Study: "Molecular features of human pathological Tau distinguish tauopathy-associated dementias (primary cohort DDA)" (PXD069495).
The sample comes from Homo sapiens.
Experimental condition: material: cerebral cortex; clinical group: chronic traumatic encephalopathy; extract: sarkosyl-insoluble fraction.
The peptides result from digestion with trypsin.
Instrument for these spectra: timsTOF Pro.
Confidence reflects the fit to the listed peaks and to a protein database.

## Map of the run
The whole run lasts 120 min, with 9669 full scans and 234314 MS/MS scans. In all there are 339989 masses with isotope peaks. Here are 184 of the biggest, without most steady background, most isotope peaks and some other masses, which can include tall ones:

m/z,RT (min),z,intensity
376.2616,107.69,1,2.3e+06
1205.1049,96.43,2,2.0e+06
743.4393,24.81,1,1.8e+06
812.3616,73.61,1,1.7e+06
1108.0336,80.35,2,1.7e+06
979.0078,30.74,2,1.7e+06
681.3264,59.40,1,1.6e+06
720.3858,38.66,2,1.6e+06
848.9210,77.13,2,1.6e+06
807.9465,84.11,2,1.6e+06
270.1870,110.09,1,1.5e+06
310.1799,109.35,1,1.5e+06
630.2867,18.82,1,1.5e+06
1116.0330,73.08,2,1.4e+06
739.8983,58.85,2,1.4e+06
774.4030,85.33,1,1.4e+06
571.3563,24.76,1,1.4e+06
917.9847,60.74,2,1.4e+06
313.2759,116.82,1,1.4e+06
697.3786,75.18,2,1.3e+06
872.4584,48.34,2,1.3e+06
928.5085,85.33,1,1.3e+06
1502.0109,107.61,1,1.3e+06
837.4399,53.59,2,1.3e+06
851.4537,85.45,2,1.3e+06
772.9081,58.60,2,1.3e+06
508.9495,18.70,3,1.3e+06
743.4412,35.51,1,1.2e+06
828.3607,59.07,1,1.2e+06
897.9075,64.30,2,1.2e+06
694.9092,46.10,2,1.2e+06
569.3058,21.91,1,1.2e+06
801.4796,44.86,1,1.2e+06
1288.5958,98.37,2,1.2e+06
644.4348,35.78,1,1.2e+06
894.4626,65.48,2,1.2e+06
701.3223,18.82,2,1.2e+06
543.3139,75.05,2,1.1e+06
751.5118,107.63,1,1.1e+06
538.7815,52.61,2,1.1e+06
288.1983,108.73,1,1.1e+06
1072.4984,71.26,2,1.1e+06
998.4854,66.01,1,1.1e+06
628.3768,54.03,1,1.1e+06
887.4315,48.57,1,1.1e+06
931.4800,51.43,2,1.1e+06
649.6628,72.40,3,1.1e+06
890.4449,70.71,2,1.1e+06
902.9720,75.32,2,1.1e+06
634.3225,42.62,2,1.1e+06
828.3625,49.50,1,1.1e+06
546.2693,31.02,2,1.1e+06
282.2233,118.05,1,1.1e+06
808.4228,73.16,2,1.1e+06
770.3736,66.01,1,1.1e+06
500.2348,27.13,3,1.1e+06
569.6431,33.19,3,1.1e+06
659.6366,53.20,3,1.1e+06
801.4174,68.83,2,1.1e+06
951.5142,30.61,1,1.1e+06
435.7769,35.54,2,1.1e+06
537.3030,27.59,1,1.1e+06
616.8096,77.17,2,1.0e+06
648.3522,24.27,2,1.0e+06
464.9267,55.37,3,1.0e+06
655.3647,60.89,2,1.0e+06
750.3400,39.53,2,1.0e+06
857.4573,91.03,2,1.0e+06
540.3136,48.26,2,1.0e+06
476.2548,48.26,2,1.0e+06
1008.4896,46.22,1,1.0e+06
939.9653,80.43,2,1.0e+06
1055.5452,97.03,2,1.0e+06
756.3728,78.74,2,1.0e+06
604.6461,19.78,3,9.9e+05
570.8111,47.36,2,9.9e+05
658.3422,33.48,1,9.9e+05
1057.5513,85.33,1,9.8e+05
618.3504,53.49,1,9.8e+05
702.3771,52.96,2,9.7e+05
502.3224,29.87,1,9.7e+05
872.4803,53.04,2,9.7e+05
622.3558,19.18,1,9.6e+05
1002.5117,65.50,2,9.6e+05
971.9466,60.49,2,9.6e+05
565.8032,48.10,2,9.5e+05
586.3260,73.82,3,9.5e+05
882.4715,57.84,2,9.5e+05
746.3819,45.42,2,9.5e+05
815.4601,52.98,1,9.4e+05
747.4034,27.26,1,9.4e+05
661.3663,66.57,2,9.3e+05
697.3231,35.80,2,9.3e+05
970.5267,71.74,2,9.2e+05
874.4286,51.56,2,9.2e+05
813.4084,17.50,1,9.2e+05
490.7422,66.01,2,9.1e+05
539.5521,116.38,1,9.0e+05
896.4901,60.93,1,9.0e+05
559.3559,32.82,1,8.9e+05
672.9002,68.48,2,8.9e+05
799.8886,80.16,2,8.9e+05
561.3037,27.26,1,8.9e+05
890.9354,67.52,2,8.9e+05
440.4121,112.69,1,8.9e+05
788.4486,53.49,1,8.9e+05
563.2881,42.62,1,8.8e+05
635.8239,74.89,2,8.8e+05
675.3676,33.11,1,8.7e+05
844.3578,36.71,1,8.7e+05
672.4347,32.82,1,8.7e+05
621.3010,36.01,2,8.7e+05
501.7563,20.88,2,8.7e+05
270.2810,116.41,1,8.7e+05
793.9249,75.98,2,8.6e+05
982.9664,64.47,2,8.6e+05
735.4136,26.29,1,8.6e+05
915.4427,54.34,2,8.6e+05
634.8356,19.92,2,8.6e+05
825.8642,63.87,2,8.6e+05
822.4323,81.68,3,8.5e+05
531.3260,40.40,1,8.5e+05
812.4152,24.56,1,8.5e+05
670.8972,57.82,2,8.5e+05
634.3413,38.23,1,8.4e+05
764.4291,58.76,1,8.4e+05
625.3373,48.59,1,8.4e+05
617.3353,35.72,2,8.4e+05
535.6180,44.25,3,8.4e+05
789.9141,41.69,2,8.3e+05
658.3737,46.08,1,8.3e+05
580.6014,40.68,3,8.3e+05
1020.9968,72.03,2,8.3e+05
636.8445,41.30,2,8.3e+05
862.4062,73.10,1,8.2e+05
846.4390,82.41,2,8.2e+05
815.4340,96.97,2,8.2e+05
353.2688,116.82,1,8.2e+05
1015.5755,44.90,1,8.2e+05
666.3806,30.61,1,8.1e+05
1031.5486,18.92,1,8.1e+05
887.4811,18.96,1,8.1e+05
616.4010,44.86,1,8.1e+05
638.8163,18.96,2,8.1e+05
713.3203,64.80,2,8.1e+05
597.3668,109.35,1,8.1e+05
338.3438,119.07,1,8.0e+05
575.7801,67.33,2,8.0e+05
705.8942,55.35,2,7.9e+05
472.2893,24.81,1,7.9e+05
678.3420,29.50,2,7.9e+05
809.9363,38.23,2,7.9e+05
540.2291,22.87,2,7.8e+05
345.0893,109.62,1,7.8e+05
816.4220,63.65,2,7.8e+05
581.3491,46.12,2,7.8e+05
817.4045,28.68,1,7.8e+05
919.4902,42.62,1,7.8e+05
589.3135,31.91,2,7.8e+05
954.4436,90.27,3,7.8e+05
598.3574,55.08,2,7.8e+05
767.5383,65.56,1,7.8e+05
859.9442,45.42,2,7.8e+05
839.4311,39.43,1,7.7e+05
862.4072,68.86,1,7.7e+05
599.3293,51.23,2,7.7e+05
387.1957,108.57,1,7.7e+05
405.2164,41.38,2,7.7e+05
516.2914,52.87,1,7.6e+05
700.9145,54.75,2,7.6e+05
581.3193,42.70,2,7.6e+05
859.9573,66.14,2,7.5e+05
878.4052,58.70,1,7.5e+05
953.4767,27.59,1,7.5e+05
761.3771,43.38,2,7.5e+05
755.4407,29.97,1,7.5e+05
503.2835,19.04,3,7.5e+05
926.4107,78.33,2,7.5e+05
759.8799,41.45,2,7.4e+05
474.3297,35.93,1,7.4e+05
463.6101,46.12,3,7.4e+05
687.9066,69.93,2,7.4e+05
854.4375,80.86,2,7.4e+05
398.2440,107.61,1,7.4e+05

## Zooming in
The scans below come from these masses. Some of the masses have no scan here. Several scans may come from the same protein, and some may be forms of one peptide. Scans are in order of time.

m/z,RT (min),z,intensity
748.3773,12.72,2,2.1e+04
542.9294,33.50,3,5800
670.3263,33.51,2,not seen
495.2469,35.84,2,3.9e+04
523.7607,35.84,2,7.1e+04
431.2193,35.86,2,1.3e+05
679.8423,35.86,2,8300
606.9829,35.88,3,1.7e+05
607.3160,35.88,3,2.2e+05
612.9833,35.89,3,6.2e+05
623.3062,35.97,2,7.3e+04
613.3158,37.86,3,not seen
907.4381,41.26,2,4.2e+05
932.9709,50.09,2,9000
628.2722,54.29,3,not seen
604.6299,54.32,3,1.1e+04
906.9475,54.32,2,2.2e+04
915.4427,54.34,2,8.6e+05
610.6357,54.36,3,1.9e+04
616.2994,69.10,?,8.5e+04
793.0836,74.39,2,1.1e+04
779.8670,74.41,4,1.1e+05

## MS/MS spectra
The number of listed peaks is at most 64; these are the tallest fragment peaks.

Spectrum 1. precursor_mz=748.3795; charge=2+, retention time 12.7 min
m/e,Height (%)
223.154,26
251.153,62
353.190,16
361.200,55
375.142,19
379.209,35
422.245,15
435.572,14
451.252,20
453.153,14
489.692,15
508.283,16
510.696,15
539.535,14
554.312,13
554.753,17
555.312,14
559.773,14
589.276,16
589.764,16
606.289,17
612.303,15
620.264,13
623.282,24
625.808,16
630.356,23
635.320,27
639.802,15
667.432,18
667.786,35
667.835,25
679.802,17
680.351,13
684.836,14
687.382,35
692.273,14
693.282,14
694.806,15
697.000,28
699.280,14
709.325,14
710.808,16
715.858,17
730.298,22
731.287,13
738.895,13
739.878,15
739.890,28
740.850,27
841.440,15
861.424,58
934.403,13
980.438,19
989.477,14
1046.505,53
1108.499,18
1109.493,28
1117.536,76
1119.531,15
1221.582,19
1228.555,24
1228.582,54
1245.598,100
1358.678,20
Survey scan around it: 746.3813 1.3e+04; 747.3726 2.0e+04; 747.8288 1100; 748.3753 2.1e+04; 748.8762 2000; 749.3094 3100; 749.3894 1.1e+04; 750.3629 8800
Fragment assignments:
- a2, 223.154
- b2, 251.153
- b3-H2O, 361.200
- b3, 379.209
- b10(2+), 554.753
- y6, 630.356
- b6, 635.320
- b12(2+), 639.802
- y7, 687.382
- y8, 861.424
- b9, 980.438
- y9, 989.477
- y10, 1046.505
- b10, 1108.499
- y11, 1117.536
- b11, 1221.582
- y12-NH3, 1228.582
- y12, 1245.598
- y13, 1358.678
Proposed peptide: HIQAGQC[+71.0371]GNQIGAK 50%; else HLQAGQC[+71.0371]GNQIGAK 50%
I/L variants: identical fragment masses.
From: Tubulin beta-4A chain (TUBB4A, P04350) (or a close relative)

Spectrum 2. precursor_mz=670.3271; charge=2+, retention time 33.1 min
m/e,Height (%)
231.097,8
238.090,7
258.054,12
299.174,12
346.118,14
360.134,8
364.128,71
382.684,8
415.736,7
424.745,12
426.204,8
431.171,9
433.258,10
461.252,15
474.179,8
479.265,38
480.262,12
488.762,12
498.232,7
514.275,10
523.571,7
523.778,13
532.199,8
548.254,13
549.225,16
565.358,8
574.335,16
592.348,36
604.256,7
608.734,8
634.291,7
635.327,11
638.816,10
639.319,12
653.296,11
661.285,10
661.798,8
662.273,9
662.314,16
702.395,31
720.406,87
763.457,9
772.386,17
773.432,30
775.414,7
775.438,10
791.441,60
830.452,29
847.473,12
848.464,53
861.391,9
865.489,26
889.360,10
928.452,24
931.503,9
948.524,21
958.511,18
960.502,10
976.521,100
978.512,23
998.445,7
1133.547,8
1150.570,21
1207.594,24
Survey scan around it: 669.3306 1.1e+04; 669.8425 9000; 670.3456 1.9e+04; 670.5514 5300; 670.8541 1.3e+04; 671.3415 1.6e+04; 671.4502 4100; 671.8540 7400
Fragment assignments:
- y3-H2O, 346.118
- internal GQC[+71.0371], 360.134
- y3, 364.128
- b8-H2O(2+), 415.736
- internal AGQC[+71.0371], 431.171
- b4-H2O, 461.252
- y4-H2O, 474.179
- b4, 479.265
- b9(2+), 488.762
- b5-H2O, 574.335
- b5, 592.348
- b6-H2O, 702.395
- b6, 720.406
- b7-H2O, 773.432
- b7, 791.441
- b8-H2O, 830.452
- b8, 848.464
- y8, 861.391
- a9, 948.524
- b9-H2O, 958.511
- b9, 976.521
- y9, 998.445
- b10-NH3, 1133.547
- b10, 1150.570
- b11, 1207.594
Proposed peptide: EIVHIQAGQC[+71.0371]GN 50%; else EIVHLQAGQC[+71.0371]GN 50%
I/L variants: identical fragment masses.
From: Tubulin beta-4A chain (TUBB4A, P04350) (or a close relative)

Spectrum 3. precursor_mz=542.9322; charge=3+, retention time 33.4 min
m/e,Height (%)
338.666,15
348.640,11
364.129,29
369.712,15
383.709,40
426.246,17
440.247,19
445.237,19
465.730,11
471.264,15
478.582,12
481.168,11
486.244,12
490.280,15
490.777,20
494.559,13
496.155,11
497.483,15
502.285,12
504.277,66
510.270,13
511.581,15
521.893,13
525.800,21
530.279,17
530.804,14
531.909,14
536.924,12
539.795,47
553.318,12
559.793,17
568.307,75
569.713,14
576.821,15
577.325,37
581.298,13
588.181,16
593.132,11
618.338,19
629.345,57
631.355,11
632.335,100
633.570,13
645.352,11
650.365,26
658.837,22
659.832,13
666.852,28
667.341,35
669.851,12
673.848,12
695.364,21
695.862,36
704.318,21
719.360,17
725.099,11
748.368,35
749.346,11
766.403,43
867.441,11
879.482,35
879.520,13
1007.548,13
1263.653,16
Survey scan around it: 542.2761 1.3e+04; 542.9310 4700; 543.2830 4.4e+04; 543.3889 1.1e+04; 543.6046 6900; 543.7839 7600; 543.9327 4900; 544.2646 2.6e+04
Fragment assignments:
- y3, 364.129
- b6(2+), 383.709
- b7(2+), 440.247
- a4, 502.285
- b8(2+), 504.277
- b4, 530.279
- b9(2+), 539.795
- b10-NH3(2+), 559.793
- b10(2+), 568.307
- b5, 629.345
- b11(2+), 632.335
- b12(2+), 719.360
- b6, 766.403
- b7, 879.482
- b8, 1007.548
- b11, 1263.653
Proposed peptide: MREIVHIQAGQC[+71.0371]GN 50%; else MREIVHLQAGQC[+71.0371]GN 50%
I/L variants: identical fragment masses.
From: Tubulin beta-4A chain (TUBB4A, P04350) (or a close relative)

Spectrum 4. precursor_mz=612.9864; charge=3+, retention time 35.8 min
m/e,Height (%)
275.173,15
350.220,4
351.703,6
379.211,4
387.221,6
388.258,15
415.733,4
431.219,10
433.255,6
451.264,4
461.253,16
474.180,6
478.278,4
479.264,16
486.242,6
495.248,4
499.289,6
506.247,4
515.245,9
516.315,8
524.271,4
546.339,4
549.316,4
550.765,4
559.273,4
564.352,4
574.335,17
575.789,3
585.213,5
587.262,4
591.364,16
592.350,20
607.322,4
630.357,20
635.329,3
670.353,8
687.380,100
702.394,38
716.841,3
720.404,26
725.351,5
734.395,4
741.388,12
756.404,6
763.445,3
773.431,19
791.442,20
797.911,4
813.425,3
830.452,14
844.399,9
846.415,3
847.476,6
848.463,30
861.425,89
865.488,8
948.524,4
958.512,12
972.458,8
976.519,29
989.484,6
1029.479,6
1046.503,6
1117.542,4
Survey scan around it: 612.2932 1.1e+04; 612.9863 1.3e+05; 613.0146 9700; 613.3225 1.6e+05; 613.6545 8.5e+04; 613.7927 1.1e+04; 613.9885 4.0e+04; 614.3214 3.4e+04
Fragment assignments:
- y3, 275.173
- internal IVH, 350.220
- b6-H2O(2+), 351.703
- internal HIQ, 379.211
- b7-H2O(2+), 387.221
- y4, 388.258
- b8-H2O(2+), 415.733
- y8(2+), 431.219
- a4, 451.264
- b4-H2O, 461.253
- internal QC[+71.0371]GN, 474.180
- internal VHIQ, 478.278
- b4, 479.264
- y9(2+), 495.248
- y5-NH3, 499.289
- y10-NH3(2+), 515.245
- y5, 516.315
- y11-NH3(2+), 550.765
- y11(2+), 559.273
- a5, 564.352
- b5-H2O, 574.335
- b10(2+), 575.789
- b5, 592.350
- y6, 630.357
- y7-NH3, 670.353
- y7, 687.380
- b6-H2O, 702.394
- b13-NH3(2+), 716.841
- b6, 720.404
- b13(2+), 725.351
- a7, 763.445
- b7-H2O, 773.431
- b7, 791.442
- y15(2+), 797.911
- b8-H2O, 830.452
- y8-NH3, 844.399
- b8, 848.463
- y8, 861.425
- a9, 948.524
- b9-H2O, 958.512
- y9-NH3, 972.458
- b9, 976.519
- y9, 989.484
- y10-NH3, 1029.479
- y10, 1046.503
- y11, 1117.542
Proposed peptide: EIVHIQAGQC[+71.0371]GNQIGAK 50%; else EIVHLQAGQC[+71.0371]GNQIGAK 50%
I/L variants: identical fragment masses.
From: Tubulin beta-4A chain (TUBB4A, P04350) (or a close relative)

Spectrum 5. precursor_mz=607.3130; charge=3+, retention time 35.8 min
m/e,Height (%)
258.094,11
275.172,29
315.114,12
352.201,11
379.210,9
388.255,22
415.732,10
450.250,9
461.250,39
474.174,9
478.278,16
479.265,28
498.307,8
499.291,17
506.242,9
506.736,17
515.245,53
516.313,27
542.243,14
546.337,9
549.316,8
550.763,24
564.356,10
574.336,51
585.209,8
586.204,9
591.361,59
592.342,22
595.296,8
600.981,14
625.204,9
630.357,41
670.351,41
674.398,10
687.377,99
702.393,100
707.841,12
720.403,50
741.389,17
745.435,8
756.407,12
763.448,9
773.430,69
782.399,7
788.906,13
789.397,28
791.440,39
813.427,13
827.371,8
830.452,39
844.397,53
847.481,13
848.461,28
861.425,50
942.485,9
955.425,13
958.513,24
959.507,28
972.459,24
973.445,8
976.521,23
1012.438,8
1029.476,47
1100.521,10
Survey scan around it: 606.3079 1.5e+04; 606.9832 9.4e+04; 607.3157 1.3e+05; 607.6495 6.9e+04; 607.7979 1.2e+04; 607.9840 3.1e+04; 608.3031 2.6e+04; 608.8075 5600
Fragment assignments: no ion series assigned
Proposed peptide: unassigned

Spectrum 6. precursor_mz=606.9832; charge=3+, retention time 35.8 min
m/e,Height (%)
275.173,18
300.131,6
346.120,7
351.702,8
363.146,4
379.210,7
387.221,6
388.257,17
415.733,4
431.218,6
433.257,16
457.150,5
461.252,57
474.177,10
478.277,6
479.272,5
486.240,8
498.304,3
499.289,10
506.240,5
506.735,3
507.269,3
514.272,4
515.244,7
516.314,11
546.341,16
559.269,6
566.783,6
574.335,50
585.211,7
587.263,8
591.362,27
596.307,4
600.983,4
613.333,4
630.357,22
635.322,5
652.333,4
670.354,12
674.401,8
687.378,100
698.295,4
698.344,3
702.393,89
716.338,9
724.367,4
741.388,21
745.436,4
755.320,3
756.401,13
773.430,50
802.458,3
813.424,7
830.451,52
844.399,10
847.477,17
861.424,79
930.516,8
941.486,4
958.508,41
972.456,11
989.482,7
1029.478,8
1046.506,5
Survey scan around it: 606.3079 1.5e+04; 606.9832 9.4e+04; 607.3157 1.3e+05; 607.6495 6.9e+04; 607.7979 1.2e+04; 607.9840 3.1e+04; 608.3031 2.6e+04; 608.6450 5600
Fragment assignments:
- y3, 275.173
- internal GNQ, 300.131
- internal C[+71.0371]GN, 346.120
- b6(2+), 351.702
- internal HIQ, 379.210
- b7(2+), 387.221
- y4, 388.257
- b8(2+), 415.733
- y8(2+), 431.218
- a4, 433.257
- b4, 461.252
- internal QC[+71.0371]GN, 474.177
- internal VHIQ, 478.277
- y5-NH3, 499.289
- y10-NH3(2+), 515.244
- y5, 516.314
- a5, 546.341
- y11(2+), 559.269
- b10(2+), 566.783
- b5, 574.335
- precursor-H2O(3+), 600.983
- y6-NH3, 613.333
- y6, 630.357
- y7-NH3, 670.354
- a6, 674.401
- y7, 687.378
- b6, 702.393
- b13(2+), 716.338
- a7, 745.436
- b7-NH3, 756.401
- b7, 773.430
- a8, 802.458
- b8-NH3, 813.424
- b8, 830.451
- y8-NH3, 844.399
- y8, 861.424
- a9, 930.516
- b9-NH3, 941.486
- b9, 958.508
- y9-NH3, 972.456
- y9, 989.482
- y10-NH3, 1029.478
- y10, 1046.506
Proposed peptide: [-18.0106]-EIVHIQAGQC[+71.0371]GNQIGAK 35%; else [-18.0106]-EIVHLQAGQC[+71.0371]GNQIGAK 35%
I/L variants: identical fragment masses.
From: Tubulin beta-4A chain (TUBB4A, P04350) (or a close relative), if the peptide is right

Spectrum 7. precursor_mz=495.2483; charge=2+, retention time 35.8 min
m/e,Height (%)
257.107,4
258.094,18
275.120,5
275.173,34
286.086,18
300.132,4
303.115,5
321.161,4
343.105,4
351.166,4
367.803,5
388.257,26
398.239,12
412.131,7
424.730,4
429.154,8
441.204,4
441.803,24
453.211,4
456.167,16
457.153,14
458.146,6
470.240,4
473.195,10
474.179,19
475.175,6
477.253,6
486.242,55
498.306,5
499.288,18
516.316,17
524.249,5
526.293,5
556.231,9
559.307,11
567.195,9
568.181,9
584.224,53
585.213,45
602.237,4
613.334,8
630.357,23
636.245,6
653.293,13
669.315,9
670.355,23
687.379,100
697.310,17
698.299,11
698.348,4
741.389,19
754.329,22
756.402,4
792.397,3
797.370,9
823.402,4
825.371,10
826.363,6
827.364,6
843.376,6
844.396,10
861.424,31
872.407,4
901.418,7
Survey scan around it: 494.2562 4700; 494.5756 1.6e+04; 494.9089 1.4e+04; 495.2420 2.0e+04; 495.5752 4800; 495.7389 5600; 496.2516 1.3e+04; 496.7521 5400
Fragment assignments:
- a2, 275.120
- y3, 275.173
- b2-NH3, 286.086
- internal GNQ, 300.132
- b2, 303.115
- b3-NH3, 343.105
- y4, 388.257
- b4-H2O, 456.167
- b4-NH3, 457.153
- b4, 474.179
- precursor-H2O(2+), 486.242
- y5-NH3, 499.288
- y5, 516.316
- b5-H2O, 584.224
- b5-NH3, 585.213
- b5, 602.237
- y6-NH3, 613.334
- y6, 630.357
- y7-NH3, 670.355
- y7, 687.379
- b6-H2O, 697.310
- b6-NH3, 698.299
- b7-H2O, 754.329
- b8-H2O, 825.371
- b8-NH3, 826.363
- b8, 843.376
- y8-NH3, 844.396
- y8, 861.424
Proposed peptide: QC[+71.0371]GNQIGAK 99%
From: Tubulin beta-4A chain (TUBB4A, P04350) (or a close relative)

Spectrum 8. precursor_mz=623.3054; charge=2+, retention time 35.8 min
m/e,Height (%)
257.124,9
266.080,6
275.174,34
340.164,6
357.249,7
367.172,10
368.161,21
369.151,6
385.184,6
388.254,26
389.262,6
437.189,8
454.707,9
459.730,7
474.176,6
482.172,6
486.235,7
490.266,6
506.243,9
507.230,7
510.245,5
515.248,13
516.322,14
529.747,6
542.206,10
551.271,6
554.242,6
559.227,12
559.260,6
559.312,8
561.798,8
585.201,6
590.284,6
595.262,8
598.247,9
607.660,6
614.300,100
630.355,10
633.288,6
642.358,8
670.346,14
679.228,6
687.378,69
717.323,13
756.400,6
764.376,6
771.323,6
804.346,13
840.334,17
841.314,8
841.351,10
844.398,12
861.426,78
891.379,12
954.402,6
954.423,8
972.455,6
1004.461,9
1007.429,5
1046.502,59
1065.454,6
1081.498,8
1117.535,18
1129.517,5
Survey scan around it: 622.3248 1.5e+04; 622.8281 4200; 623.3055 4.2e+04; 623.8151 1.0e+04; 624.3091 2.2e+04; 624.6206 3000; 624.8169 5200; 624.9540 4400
Against scan 7, this peptide measures about 256.11 Da heavier. Recurring here: scan 7's y3, y4, y6, y7 and y8. Shifted by that mass: that scan's b2 to 559.227 (b5 here).
Fragment assignments:
- b3, 257.124
- y3, 275.174
- b4-H2O, 367.172
- b4-NH3, 368.161
- b4, 385.184
- y4, 388.254
- internal QC[+71.0371]GN, 474.176
- y10-NH3(2+), 515.248
- b5-NH3, 542.206
- b5, 559.227
- b6-H2O, 598.247
- precursor-H2O(2+), 614.300
- y6, 630.355
- y7-NH3, 670.346
- y7, 687.378
- b8-H2O, 840.334
- b8-NH3, 841.314
- y8-NH3, 844.398
- y8, 861.426
- b9-NH3, 954.402
- y9-NH3, 972.455
- y10, 1046.502
- y11, 1117.535
Proposed peptide: QAGQC[+71.0371]GNQIGAK 99%
From: Tubulin beta-4A chain (TUBB4A, P04350) (or a close relative)

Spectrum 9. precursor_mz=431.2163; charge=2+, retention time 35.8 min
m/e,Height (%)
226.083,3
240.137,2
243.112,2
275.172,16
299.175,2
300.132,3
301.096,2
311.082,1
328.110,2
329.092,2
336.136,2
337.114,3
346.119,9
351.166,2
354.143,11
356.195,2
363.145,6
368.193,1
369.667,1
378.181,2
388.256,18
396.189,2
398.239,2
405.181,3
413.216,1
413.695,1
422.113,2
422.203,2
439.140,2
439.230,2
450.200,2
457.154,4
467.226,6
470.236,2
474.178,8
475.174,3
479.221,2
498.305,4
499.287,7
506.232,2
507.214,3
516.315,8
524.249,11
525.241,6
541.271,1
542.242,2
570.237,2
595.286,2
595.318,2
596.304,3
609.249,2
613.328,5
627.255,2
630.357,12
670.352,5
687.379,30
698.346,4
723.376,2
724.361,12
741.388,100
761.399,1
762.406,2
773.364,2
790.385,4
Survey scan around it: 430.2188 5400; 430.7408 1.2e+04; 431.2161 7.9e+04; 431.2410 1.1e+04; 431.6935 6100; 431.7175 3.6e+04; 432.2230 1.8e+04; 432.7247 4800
Compared with scan 7, this peptide measures about 128.06 Da lighter. The two peak together, so the shorter may have broken off the longer in the ion source. Recurring here: scan 7's y3, y4, y5, y6 and y7. Moved by the same mass: scan 7's b4 to 346.119 (b3 here), b5 to 474.178 (b4 here).
Fragment assignments:
- y3, 275.172
- internal GNQ, 300.132
- b3-H2O, 328.110
- b3-NH3, 329.092
- b3, 346.119
- internal NQI, 356.195
- y4, 388.256
- internal GNQI, 413.216
- b4-NH3, 457.154
- b4, 474.178
- y5-NH3, 499.287
- y5, 516.315
- b5-NH3, 570.237
- y6-NH3, 613.328
- b6-NH3, 627.255
- y6, 630.357
- y7-NH3, 670.352
- y7, 687.379
Proposed peptide: C[+71.0371]GNQIGAK 99%
From: Tubulin beta-4A chain (TUBB4A, P04350) (or a close relative)

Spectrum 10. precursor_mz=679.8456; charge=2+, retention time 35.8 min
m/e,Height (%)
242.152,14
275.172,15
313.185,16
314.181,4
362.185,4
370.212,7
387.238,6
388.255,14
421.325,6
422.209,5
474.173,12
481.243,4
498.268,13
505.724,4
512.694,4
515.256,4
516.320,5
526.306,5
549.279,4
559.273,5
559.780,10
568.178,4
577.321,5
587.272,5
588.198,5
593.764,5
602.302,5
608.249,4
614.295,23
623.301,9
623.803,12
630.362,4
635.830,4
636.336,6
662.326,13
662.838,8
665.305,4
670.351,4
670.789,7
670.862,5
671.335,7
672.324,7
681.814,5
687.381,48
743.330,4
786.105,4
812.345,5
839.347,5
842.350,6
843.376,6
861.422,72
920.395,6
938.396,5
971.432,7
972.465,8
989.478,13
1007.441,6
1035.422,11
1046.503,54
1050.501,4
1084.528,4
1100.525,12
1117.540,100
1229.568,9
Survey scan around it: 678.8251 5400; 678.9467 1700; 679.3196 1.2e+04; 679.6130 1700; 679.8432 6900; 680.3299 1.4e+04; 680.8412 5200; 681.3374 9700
Fragment assignments:
- b2, 242.152
- y3, 275.172
- b3, 313.185
- b4, 370.212
- y4, 388.255
- internal QC[+71.0371]GN, 474.173
- b5-NH3, 481.243
- b5, 498.268
- y5, 516.320
- y11(2+), 559.273
- y12(2+), 623.301
- y12(2+) M+1, 623.803
- y6, 630.362
- y7-NH3, 670.351
- precursor-NH3(2+), 671.335
- b6, 672.324
- y7, 687.381
- b8, 843.376
- y8, 861.422
- b9, 971.432
- y9-NH3, 972.465
- y9, 989.478
- y10, 1046.503
- b10, 1084.528
- y11-NH3, 1100.525
- y11, 1117.540
Proposed peptide: IQAGQC[+71.0371]GNQIGAK 50%; else LQAGQC[+71.0371]GNQIGAK 50%
I/L variants: identical fragment masses.
From: Tubulin beta-4A chain (TUBB4A, P04350) (or a close relative)

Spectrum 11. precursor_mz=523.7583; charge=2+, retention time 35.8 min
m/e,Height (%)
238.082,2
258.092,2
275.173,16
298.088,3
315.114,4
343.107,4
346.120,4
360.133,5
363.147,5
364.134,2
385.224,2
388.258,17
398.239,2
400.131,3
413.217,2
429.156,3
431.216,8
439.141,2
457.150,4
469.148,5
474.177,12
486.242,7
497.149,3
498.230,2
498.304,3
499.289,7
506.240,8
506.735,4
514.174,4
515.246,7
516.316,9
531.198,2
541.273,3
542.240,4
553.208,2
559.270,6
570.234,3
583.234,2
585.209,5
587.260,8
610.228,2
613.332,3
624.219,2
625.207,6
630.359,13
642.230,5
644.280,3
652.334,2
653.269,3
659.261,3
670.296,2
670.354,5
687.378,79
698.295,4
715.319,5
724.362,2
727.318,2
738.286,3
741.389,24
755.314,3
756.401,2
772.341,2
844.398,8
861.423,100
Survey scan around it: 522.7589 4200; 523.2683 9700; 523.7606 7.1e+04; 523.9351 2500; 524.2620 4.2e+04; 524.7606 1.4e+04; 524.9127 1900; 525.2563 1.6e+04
Relative to scan 7, the neutral mass is about 57.02 Da heavier. The two peak together, so the shorter may have broken off the longer in the ion source. Recurring here: that scan's y3, y4, y5, y6, y7 and y8. Shifted by that mass: that scan's b2 to 360.133 (b3 here), b4 to 531.198 (b5 here), b5 to 659.261 (b6 here).
Fragment assignments:
- y3, 275.173
- b3-NH3, 343.107
- internal C[+71.0371]GN, 346.120
- b3, 360.133
- y4, 388.258
- b4-NH3, 400.131
- internal GNQI, 413.217
- y8(2+), 431.216
- internal QC[+71.0371]GN, 474.177
- y5-NH3, 499.289
- b5-NH3, 514.174
- precursor-NH3(2+), 515.246
- y5, 516.316
- b5, 531.198
- y6-NH3, 613.332
- y6, 630.359
- b6-NH3, 642.230
- b6, 659.261
- y7-NH3, 670.354
- y7, 687.378
- b7-NH3, 755.314
- b7, 772.341
- y8-NH3, 844.398
- y8, 861.423
Proposed peptide: GQC[+71.0371]GNQIGAK 99%
From: Tubulin beta-4A chain (TUBB4A, P04350) (or a close relative)

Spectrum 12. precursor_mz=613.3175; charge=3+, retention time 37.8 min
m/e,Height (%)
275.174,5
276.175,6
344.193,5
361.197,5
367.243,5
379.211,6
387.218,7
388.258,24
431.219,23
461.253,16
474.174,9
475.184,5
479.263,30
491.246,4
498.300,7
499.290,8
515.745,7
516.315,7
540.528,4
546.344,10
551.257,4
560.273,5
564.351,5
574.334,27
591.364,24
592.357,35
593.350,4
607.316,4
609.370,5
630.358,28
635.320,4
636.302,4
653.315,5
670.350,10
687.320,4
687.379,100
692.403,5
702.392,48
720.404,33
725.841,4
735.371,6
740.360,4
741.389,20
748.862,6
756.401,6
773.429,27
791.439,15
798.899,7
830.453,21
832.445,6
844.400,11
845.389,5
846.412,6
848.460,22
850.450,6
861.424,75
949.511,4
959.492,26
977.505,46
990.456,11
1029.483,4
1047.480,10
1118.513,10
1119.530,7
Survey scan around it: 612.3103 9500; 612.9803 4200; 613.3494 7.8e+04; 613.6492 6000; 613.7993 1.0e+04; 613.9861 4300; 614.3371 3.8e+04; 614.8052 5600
Fragment assignments:
- y3, 275.174
- y7(2+), 344.193
- internal HIQ, 379.211
- b7-H2O(2+), 387.218
- y4, 388.258
- y8(2+), 431.219
- b4-H2O, 461.253
- internal C[+71.0371]GNQ, 474.174
- b4, 479.263
- y5-NH3, 499.290
- y5, 516.315
- y11-NH3(2+), 551.257
- a5, 564.351
- b5-H2O, 574.334
- b5, 592.357
- precursor-H2O(3+), 607.316
- y6, 630.358
- y7-NH3, 670.350
- y7, 687.379
- b6-H2O, 702.392
- b6, 720.404
- b13(2+), 725.841
- y14-NH3(2+), 740.360
- y14(2+), 748.862
- b7-H2O, 773.429
- b7, 791.439
- b8-H2O, 830.453
- y8-NH3, 844.400
- b16(2+), 846.412
- b8, 848.460
- y8, 861.424
- a9, 949.511
- b9-H2O, 959.492
- b9, 977.505
- y9, 990.456
- y10, 1047.480
- y11, 1118.513
Proposed peptide: EIVHIQAGQ[+0.9840]C[+71.0371]GNQIGAK 50%; else EIVHLQAGQ[+0.9840]C[+71.0371]GNQIGAK 50%
I/L variants: identical fragment masses.
From: Tubulin beta-4A chain (TUBB4A, P04350) (or a close relative)

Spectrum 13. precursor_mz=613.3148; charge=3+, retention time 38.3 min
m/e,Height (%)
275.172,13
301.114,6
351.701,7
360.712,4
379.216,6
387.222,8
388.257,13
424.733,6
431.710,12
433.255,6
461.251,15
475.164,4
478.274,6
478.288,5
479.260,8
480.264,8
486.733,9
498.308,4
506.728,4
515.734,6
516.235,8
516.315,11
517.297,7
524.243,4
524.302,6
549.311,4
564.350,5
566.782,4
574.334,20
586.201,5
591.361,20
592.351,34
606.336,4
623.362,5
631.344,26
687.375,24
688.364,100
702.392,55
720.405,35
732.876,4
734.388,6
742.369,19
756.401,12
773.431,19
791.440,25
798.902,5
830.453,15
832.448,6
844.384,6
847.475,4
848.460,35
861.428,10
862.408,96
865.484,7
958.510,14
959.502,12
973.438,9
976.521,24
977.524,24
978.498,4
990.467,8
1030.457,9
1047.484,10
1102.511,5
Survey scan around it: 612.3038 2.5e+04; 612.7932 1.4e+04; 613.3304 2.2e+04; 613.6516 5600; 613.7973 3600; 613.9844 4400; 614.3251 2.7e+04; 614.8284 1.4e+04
Compared with scan 11, the neutral mass is about 791.42 Da heavier. Shared peaks include scan 11's y3, y4 and y5.
Fragment assignments:
- y3, 275.172
- internal GN[+0.9840]Q, 301.114
- b6-H2O(2+), 351.701
- b6(2+), 360.712
- b7-H2O(2+), 387.222
- y4, 388.257
- b8(2+), 424.733
- y8(2+), 431.710
- b4-H2O, 461.251
- internal QC[+71.0371]GN[+0.9840], 475.164
- internal VHIQ, 478.274
- b4, 479.260
- y10-NH3(2+), 515.734
- y5, 516.315
- y10(2+), 524.243
- a5, 564.350
- b10-H2O(2+), 566.782
- b5-H2O, 574.334
- b5, 592.351
- y6, 631.344
- y7, 688.364
- b6-H2O, 702.392
- b6, 720.405
- b7-H2O, 773.431
- b7, 791.440
- b8-H2O, 830.453
- b8, 848.460
- y8, 862.408
- b9-H2O, 958.510
- b9-NH3, 959.502
- y9-NH3, 973.438
- b9, 976.521
- b9 M+1, 977.524
- y9, 990.467
- y10-NH3, 1030.457
- y10, 1047.484
Proposed peptide: EIVHIQAGQC[+71.0371]GN[+0.9840]QIGAK 75%; else EIVHIQAGQC[+71.0371]GNQ[+0.9840]IGAK 10%; else EIVHLQAGQC[+71.0371]GNQ[+0.9840]IGAK 10%
From: Tubulin beta-4A chain (TUBB4A, P04350) (or a close relative)

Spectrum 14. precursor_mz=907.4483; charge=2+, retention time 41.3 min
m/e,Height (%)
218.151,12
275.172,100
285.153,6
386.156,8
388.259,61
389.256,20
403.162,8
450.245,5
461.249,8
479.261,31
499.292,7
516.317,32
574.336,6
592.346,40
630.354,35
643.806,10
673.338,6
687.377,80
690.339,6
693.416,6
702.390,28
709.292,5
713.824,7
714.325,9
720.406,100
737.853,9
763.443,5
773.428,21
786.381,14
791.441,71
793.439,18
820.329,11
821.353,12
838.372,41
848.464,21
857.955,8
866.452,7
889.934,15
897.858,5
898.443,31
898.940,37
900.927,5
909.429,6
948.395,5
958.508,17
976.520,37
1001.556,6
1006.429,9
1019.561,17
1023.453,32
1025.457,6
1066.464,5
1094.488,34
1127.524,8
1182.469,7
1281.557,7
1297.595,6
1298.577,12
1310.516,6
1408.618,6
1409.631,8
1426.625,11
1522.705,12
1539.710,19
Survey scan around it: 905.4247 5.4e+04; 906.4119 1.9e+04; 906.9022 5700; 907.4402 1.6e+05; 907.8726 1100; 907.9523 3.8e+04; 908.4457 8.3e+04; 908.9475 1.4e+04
Fragment assignments:
- y2, 218.151
- y3, 275.172
- y4, 388.259
- internal HIQA, 450.245
- b4-H2O, 461.249
- b4, 479.261
- y5-NH3, 499.292
- y5, 516.317
- b5-H2O, 574.336
- b5, 592.346
- y6, 630.354
- y7, 687.377
- b6-H2O, 702.390
- b13(2+), 713.824
- b13(2+) M+1, 714.325
- b6, 720.406
- a7, 763.443
- b7-H2O, 773.428
- y15(2+), 786.381
- b7, 791.441
- y8-NH3, 821.353
- y8, 838.372
- b8, 848.464
- precursor-H2O(2+), 898.443
- precursor-NH3(2+), 898.940
- b9-H2O, 958.508
- b9, 976.520
- y10-NH3, 1006.429
- y10, 1023.453
- y11, 1094.488
- b10, 1127.524
- b12-NH3, 1281.557
- b12, 1298.577
- b13-H2O, 1408.618
- b13-NH3, 1409.631
- b13, 1426.625
- b14-NH3, 1522.705
- b14, 1539.710
Proposed peptide: EIVHIQAGQC[+47.9847]GNQIGAK 45%; else EIVHLQAGQC[+47.9847]GNQIGAK 45%
I/L variants: identical fragment masses.
From: Tubulin beta-4A chain (TUBB4A, P04350) (or a close relative)

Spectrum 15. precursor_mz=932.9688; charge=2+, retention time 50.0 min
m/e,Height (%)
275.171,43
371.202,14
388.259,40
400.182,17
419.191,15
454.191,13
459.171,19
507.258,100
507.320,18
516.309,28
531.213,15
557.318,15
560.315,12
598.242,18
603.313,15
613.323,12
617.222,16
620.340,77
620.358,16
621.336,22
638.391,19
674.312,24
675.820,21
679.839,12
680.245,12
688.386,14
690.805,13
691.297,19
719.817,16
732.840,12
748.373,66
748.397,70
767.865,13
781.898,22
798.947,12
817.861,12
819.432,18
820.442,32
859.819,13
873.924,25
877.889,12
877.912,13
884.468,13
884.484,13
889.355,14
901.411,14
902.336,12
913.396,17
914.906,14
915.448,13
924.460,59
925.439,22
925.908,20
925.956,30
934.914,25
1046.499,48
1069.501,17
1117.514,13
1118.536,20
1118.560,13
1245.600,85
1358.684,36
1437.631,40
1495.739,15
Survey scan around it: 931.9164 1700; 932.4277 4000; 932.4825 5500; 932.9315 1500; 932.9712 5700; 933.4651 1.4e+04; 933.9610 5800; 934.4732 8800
Fragment assignments:
- y3, 275.171
- y4, 388.259
- b4, 507.258
- y5, 516.309
- y6-NH3, 613.323
- b5, 620.340
- y13(2+), 679.839
- y14(2+), 748.373
- b6, 748.397
- b7, 819.432
- precursor-NH3(2+), 924.460
- y10, 1046.499
- y12, 1245.600
- y13, 1358.684
- y14, 1495.739
Proposed peptide: [+27.9949]-EIVHIQAGQC[+71.0371]GNQIGAK 40%; else [+27.9949]-EIVHLQAGQC[+71.0371]GNQIGAK 40%
I/L variants: identical fragment masses.
From: Tubulin beta-4A chain (TUBB4A, P04350) (or a close relative), if the peptide is right

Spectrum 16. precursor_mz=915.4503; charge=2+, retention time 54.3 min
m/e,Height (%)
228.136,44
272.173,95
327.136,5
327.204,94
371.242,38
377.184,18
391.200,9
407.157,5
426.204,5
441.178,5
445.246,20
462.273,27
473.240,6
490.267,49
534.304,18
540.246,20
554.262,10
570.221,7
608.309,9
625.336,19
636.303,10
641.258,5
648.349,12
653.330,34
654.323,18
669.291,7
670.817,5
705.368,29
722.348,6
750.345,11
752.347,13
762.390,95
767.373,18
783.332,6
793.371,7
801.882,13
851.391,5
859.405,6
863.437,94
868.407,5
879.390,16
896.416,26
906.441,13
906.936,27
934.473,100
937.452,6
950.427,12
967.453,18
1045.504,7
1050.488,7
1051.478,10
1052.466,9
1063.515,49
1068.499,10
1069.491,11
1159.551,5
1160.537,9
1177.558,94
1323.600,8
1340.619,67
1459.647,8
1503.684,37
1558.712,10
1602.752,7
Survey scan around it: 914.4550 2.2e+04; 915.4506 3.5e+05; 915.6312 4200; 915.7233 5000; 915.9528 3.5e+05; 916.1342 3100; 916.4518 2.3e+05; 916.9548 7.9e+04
Fragment assignments:
- b2, 228.136
- y2, 272.173
- internal YY, 327.136
- b3, 327.204
- y3, 371.242
- internal NVY, 377.184
- internal YNE, 407.157
- internal VYY, 426.204
- internal YYN, 441.178
- a4, 462.273
- b4-NH3, 473.240
- b4, 490.267
- y4, 534.304
- internal NVYY, 540.246
- internal YYNE, 570.221
- a5, 625.336
- b5-NH3, 636.303
- y5, 648.349
- b5, 653.330
- y12(2+), 670.817
- y6, 705.368
- b6-NH3, 750.345
- y13(2+), 752.347
- y7, 762.390
- b6, 767.373
- y14-NH3(2+), 793.371
- y14(2+), 801.882
- y8, 863.437
- b7-NH3, 879.390
- b7, 896.416
- precursor-H2O(2+), 906.441
- precursor-NH3(2+), 906.936
- y9, 934.473
- b8-NH3, 950.427
- b8, 967.453
- y10-H2O, 1045.504
- b9-H2O, 1050.488
- b9-NH3, 1051.478
- y10, 1063.515
- b9, 1068.499
- y11-H2O, 1159.551
- y11-NH3, 1160.537
- y11, 1177.558
- y12-NH3, 1323.600
- y12, 1340.619
- b13, 1459.647
- y13, 1503.684
- b14, 1558.712
- y14, 1602.752
Proposed peptide: INVYYNEATGGNYVPR 99%
From: Tubulin beta-4A chain (TUBB4A, P04350)

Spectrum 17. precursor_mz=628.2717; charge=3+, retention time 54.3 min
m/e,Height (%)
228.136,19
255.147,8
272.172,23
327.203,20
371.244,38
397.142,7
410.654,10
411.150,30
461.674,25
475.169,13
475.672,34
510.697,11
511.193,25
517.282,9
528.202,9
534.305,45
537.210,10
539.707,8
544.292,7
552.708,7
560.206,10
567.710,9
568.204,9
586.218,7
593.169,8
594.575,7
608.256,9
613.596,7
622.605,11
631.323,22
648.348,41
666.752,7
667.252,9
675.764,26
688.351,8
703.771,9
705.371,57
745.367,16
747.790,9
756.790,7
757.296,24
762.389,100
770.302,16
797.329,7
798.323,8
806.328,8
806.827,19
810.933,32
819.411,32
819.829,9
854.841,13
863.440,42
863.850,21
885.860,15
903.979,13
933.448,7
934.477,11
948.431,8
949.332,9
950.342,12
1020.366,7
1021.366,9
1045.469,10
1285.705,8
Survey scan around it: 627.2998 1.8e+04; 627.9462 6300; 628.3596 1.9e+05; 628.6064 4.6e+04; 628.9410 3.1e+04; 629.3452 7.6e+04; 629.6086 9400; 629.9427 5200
Compared with scan 16, the neutral mass is about 52.91 Da heavier. Shared peaks include scan 16's y2, y3, y4, y5, y6, y7, y8 and y9. Moved by the same mass: scan 16's b7 to 949.332, b8 to 1020.366.
Fragment assignments:
- b2, 228.136
- y2-NH3, 255.147
- y2, 272.172
- b3, 327.203
- y3, 371.244
- y4-NH3, 517.282
- y4, 534.305
- y5-NH3, 631.323
- y5, 648.348
- y6, 705.371
- y7-NH3, 745.367
- y7, 762.389
- y14-NH3(2+), 819.829
- y8, 863.440
- y9, 934.477
- b7, 949.332
- b8, 1020.366
- b8 M+1, 1021.366
Proposed peptide: INVYYNEATGGNYVPR with an iron(III) ion in place of three protons (+52.911 Da); the site is not settled 90%
From: Tubulin beta-4A chain (TUBB4A, P04350)

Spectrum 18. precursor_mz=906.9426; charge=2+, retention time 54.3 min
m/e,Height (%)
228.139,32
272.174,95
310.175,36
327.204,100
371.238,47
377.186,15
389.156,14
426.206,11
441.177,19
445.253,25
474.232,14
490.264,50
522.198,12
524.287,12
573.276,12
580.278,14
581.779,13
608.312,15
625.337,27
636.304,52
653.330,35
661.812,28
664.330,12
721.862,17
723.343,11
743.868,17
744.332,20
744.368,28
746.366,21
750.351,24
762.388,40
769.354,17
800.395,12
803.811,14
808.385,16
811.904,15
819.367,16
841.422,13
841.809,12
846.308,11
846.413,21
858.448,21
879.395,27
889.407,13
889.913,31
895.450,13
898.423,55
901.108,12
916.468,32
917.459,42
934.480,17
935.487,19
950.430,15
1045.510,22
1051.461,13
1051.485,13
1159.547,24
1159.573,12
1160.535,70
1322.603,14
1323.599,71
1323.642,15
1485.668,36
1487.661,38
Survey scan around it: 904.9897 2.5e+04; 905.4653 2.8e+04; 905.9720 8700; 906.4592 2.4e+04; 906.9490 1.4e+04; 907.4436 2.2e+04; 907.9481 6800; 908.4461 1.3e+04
Compared with scan 16, this peptide measures about 17.02 Da lighter. The peaks in common include scan 16's b2, b3, b4, b5, y2, y3, y7 and y9. Moved by the same mass: scan 16's b6 to 750.351, b7 to 879.395, b8 to 950.430, b9 to 1051.461, y11 to 1160.535.
Fragment assignments:
- b2, 228.139
- y2, 272.174
- b3-NH3, 310.175
- b3, 327.204
- y3, 371.238
- internal NVY, 377.186
- internal VYY, 426.206
- b4, 490.264
- a5, 625.337
- b5-NH3, 636.304
- b5, 653.330
- b6, 750.351
- y7, 762.388
- y8-NH3, 846.413
- b7, 879.395
- precursor-NH3(2+), 898.423
- y9-H2O, 916.468
- y9-NH3, 917.459
- y9, 934.480
- y9 M+1, 935.487
- b8, 950.430
- y10-H2O, 1045.510
- b9, 1051.461
- y11, 1160.535
- y12, 1323.599
Proposed peptide: INVYYN[-17.0265]EATGGNYVPR 70%
From: Tubulin beta-4A chain (TUBB4A, P04350), if the peptide is right

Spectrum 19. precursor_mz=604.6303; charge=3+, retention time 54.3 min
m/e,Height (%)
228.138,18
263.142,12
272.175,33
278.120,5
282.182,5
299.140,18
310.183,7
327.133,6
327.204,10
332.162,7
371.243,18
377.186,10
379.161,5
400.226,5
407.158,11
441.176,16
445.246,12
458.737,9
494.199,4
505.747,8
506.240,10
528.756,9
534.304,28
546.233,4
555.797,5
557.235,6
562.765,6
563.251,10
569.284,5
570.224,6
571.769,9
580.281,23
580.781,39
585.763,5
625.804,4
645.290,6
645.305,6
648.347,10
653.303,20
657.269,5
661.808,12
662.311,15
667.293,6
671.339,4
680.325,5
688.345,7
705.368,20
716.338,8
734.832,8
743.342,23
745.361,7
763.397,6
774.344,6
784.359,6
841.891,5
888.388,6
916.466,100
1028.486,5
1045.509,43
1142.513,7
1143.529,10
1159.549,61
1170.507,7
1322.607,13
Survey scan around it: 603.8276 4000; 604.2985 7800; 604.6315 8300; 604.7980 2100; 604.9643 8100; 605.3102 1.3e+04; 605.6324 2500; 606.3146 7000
Against scan 16, this peptide measures about 18.02 Da lighter. Recurring here: scan 16's b2, b3, y2, y3, y4, y5 and y6. Moved by the same mass, divided by the ion's charge: that scan's y9 to 916.466, y10 to 1045.509, y11 to 1159.549, y12 to 1322.607, y12(2+) to 661.808.
Fragment assignments:
- b2, 228.138
- internal VY, 263.142
- y2, 272.175
- internal YY-CO, 299.140
- internal YY, 327.133
- b3, 327.204
- y3, 371.243
- internal YNE, 407.158
- internal YYN, 441.176
- y9(2+), 458.737
- y4, 534.304
- internal YYNE, 570.224
- y11-NH3(2+), 571.769
- y11(2+), 580.281
- y5, 648.347
- y12-NH3(2+), 653.303
- y12(2+), 661.808
- y12(2+) M+1, 662.311
- y6-NH3, 688.345
- y6, 705.368
- y13-NH3(2+), 734.832
- y13(2+), 743.342
- y7-NH3, 745.361
- y14-NH3(2+), 784.359
- y9, 916.466
- y10-NH3, 1028.486
- y10, 1045.509
- y11-NH3, 1142.513
- y11, 1159.549
- y12, 1322.607
Proposed peptide: INVYYNEAT[-18.0106]GGNYVPR 85%
From: Tubulin beta-4A chain (TUBB4A, P04350)

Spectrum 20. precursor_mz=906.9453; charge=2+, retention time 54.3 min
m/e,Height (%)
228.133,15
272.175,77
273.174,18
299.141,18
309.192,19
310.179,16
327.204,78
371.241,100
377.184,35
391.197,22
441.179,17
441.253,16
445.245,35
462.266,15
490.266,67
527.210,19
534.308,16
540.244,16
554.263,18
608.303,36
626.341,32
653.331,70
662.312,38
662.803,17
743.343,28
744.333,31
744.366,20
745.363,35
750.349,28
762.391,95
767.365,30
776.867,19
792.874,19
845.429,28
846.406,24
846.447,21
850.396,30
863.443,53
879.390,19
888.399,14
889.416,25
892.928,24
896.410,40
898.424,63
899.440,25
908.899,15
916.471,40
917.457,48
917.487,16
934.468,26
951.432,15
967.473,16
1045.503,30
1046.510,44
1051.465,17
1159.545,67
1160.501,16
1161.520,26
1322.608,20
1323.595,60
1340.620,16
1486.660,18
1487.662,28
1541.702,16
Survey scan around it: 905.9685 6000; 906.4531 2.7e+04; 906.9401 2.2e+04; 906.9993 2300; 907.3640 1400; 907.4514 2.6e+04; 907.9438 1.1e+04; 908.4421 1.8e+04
Fragment assignments: no ion series assigned
Proposed peptide: unknown

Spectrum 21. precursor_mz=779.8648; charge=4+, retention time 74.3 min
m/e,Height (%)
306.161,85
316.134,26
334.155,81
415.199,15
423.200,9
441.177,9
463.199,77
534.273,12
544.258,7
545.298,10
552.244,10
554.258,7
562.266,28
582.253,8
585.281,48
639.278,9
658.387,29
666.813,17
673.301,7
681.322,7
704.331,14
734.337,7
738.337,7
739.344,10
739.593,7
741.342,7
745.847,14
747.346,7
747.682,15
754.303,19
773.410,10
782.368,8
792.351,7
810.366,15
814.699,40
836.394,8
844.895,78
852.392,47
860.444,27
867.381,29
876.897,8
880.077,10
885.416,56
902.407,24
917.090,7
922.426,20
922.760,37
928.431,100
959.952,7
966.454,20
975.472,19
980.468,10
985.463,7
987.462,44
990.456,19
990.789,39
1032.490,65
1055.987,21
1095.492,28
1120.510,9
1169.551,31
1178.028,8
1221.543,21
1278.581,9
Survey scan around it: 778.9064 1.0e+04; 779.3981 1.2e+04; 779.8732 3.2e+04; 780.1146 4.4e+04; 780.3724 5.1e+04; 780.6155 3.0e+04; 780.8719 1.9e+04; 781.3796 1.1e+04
Fragment assignments:
- a2, 306.161
- b2, 334.155
- internal WEV, 415.199
- internal HGID, 423.200
- b3, 463.199
- a4, 534.273
- b4-H2O, 544.258
- y4, 545.298
- b4, 562.266
- y10(2+), 585.281
- y5, 658.387
- y11(2+), 666.813
- y19(3+), 704.331
- y13(2+), 745.847
- y20(3+), 747.346
- y20(3+) M+1, 747.682
- y6, 773.410
- y22(3+), 814.699
- y15-NH3(2+), 836.394
- y15(2+), 844.895
- y23(3+), 852.392
- y7, 860.444
- y24(3+), 885.416
- y16(2+), 902.407
- y25(3+), 928.431
- y8, 975.472
- y18(2+), 987.462
- y26(3+), 990.456
- y26(3+) M+1, 990.789
- y9, 1032.490
- y19(2+), 1055.987
- y20(2+), 1120.510
- y10, 1169.551
- y21(2+), 1178.028
- y22(2+), 1221.543
Proposed peptide: FWEVISDEHGIDPTGTYHGDSDLQLER 99%
From: Tubulin beta-4A chain (TUBB4A, P04350) (or a close relative)

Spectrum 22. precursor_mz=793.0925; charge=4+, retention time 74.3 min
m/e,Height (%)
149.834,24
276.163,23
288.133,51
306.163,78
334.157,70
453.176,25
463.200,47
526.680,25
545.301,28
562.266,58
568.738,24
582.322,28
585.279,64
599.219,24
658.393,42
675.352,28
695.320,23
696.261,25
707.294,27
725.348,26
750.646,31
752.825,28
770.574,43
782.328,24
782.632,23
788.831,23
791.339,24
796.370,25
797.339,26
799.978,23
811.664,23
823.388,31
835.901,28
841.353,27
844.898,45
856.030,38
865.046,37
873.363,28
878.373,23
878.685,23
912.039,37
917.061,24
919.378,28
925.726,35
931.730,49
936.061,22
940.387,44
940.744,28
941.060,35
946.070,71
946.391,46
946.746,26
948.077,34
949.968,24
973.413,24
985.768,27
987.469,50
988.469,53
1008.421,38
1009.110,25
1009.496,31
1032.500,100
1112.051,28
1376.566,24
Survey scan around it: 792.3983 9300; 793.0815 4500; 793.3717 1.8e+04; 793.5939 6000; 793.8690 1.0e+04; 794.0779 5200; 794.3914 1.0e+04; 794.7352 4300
Fragment assignments:
- a2, 306.163
- b2, 334.157
- b3, 463.200
- y4, 545.301
- b4, 562.266
- y10(2+), 585.279
- y5, 658.393
- b5, 675.352
- precursor-NH3(4+), 788.831
- y14(2+), 796.370
- y15-H2O(2+), 835.901
- y15(2+), 844.898
- b16(2+), 919.378
- y25(3+), 946.070
- y18(2+), 987.469
- y9, 1032.500
Proposed peptide: FWEVISDEHGIDPTGTYHGDSDLQLER plus an iron(III) ion in place of three protons (+52.911 Da), site not determined 40%
From: Tubulin beta-4A chain (TUBB4A, P04350) (or a close relative), if the peptide is right

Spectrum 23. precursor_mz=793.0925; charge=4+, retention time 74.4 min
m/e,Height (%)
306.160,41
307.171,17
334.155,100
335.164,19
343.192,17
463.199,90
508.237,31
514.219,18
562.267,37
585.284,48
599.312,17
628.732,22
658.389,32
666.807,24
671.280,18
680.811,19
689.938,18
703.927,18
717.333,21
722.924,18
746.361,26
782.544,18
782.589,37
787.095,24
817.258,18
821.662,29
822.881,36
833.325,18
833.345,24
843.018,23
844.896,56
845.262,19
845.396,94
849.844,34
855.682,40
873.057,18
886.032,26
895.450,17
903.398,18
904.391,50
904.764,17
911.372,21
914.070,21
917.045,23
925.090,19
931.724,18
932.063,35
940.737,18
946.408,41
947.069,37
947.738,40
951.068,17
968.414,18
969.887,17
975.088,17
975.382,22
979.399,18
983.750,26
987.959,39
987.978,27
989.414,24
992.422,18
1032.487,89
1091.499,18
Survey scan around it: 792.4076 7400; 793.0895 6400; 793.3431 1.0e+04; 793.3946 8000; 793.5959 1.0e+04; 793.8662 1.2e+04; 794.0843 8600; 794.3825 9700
Fragment assignments:
- a2, 306.160
- b2, 334.155
- b3, 463.199
- y9-NH3(2+), 508.237
- b4, 562.267
- y10(2+), 585.284
- y5, 658.389
- y11(2+), 666.807
- y12(2+), 717.333
- y15(2+), 844.896
- y15(2+) M+1, 845.396
- y9, 1032.487
Proposed peptide: FWEVISDEHGIDPTGTYHGDSDLQLER plus an iron(III) ion in place of three protons (+52.911 Da), site not determined 40%
From: Tubulin beta-4A chain (TUBB4A, P04350) (or a close relative), if the peptide is right

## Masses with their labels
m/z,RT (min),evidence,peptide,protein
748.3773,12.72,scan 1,HIQAGQC[+71.0371]GNQIGAK (I or L uncertain),TUBB4A (or a close relative)
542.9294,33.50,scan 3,MREIVHIQAGQC[+71.0371]GN (I or L uncertain),TUBB4A (or a close relative)
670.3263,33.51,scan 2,EIVHIQAGQC[+71.0371]GN (I or L uncertain),TUBB4A (or a close relative)
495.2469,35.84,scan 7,QC[+71.0371]GNQIGAK,TUBB4A (or a close relative)
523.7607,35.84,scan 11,GQC[+71.0371]GNQIGAK,TUBB4A (or a close relative)
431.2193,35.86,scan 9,C[+71.0371]GNQIGAK,TUBB4A (or a close relative)
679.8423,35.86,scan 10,IQAGQC[+71.0371]GNQIGAK (I or L uncertain),TUBB4A (or a close relative)
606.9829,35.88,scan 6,[-18.0106]-EIVHIQAGQC[+71.0371]GNQIGAK (only a guess),"TUBB4A (or a close relative), if the peptide is right"
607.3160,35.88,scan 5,unlabelled,-
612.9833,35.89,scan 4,EIVHIQAGQC[+71.0371]GNQIGAK (I or L uncertain),TUBB4A (or a close relative)
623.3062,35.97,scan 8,QAGQC[+71.0371]GNQIGAK,TUBB4A (or a close relative)
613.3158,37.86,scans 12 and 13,EIVHIQAGQC[+71.0371]GN[+0.9840]QIGAK (site uncertain),TUBB4A (or a close relative)
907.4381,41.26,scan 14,EIVHIQAGQC[+47.9847]GNQIGAK (I or L uncertain),TUBB4A (or a close relative)
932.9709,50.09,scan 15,[+27.9949]-EIVHIQAGQC[+71.0371]GNQIGAK (only a guess),"TUBB4A (or a close relative), if the peptide is right"
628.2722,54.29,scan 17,"INVYYNEATGGNYVPR plus an iron(III) ion in place of three protons (+52.911 Da), site not determined",TUBB4A
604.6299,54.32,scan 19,INVYYNEAT[-18.0106]GGNYVPR,TUBB4A
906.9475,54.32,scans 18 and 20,INVYYN[-17.0265]EATGGNYVPR (uncertain),"TUBB4A, if the peptide is right"
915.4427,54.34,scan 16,INVYYNEATGGNYVPR,TUBB4A
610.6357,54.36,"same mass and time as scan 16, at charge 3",INVYYNEATGGNYVPR,TUBB4A
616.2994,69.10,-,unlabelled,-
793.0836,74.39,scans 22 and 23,FWEVISDEHGIDPTGTYHGDSDLQLER with an iron(III) ion in place of three protons (+52.911 Da) (unlocalised) (only a guess),"TUBB4A (or a close relative), if the peptide is right"
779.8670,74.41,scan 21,FWEVISDEHGIDPTGTYHGDSDLQLER,TUBB4A (or a close relative)

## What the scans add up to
- Scans 1, 2, 3, 4, 7, 8, 9, 10, 11, 12, 13, 14, 16, 17, 19 and 21: 11 peptides of Tubulin beta-4A chain (TUBB4A, P04350). These scans cover residues 1-62 of its 444 residues. 10 of the peptides could also come from a close relative. Scans 6, 15, 18, 22 and 23 may belong here too.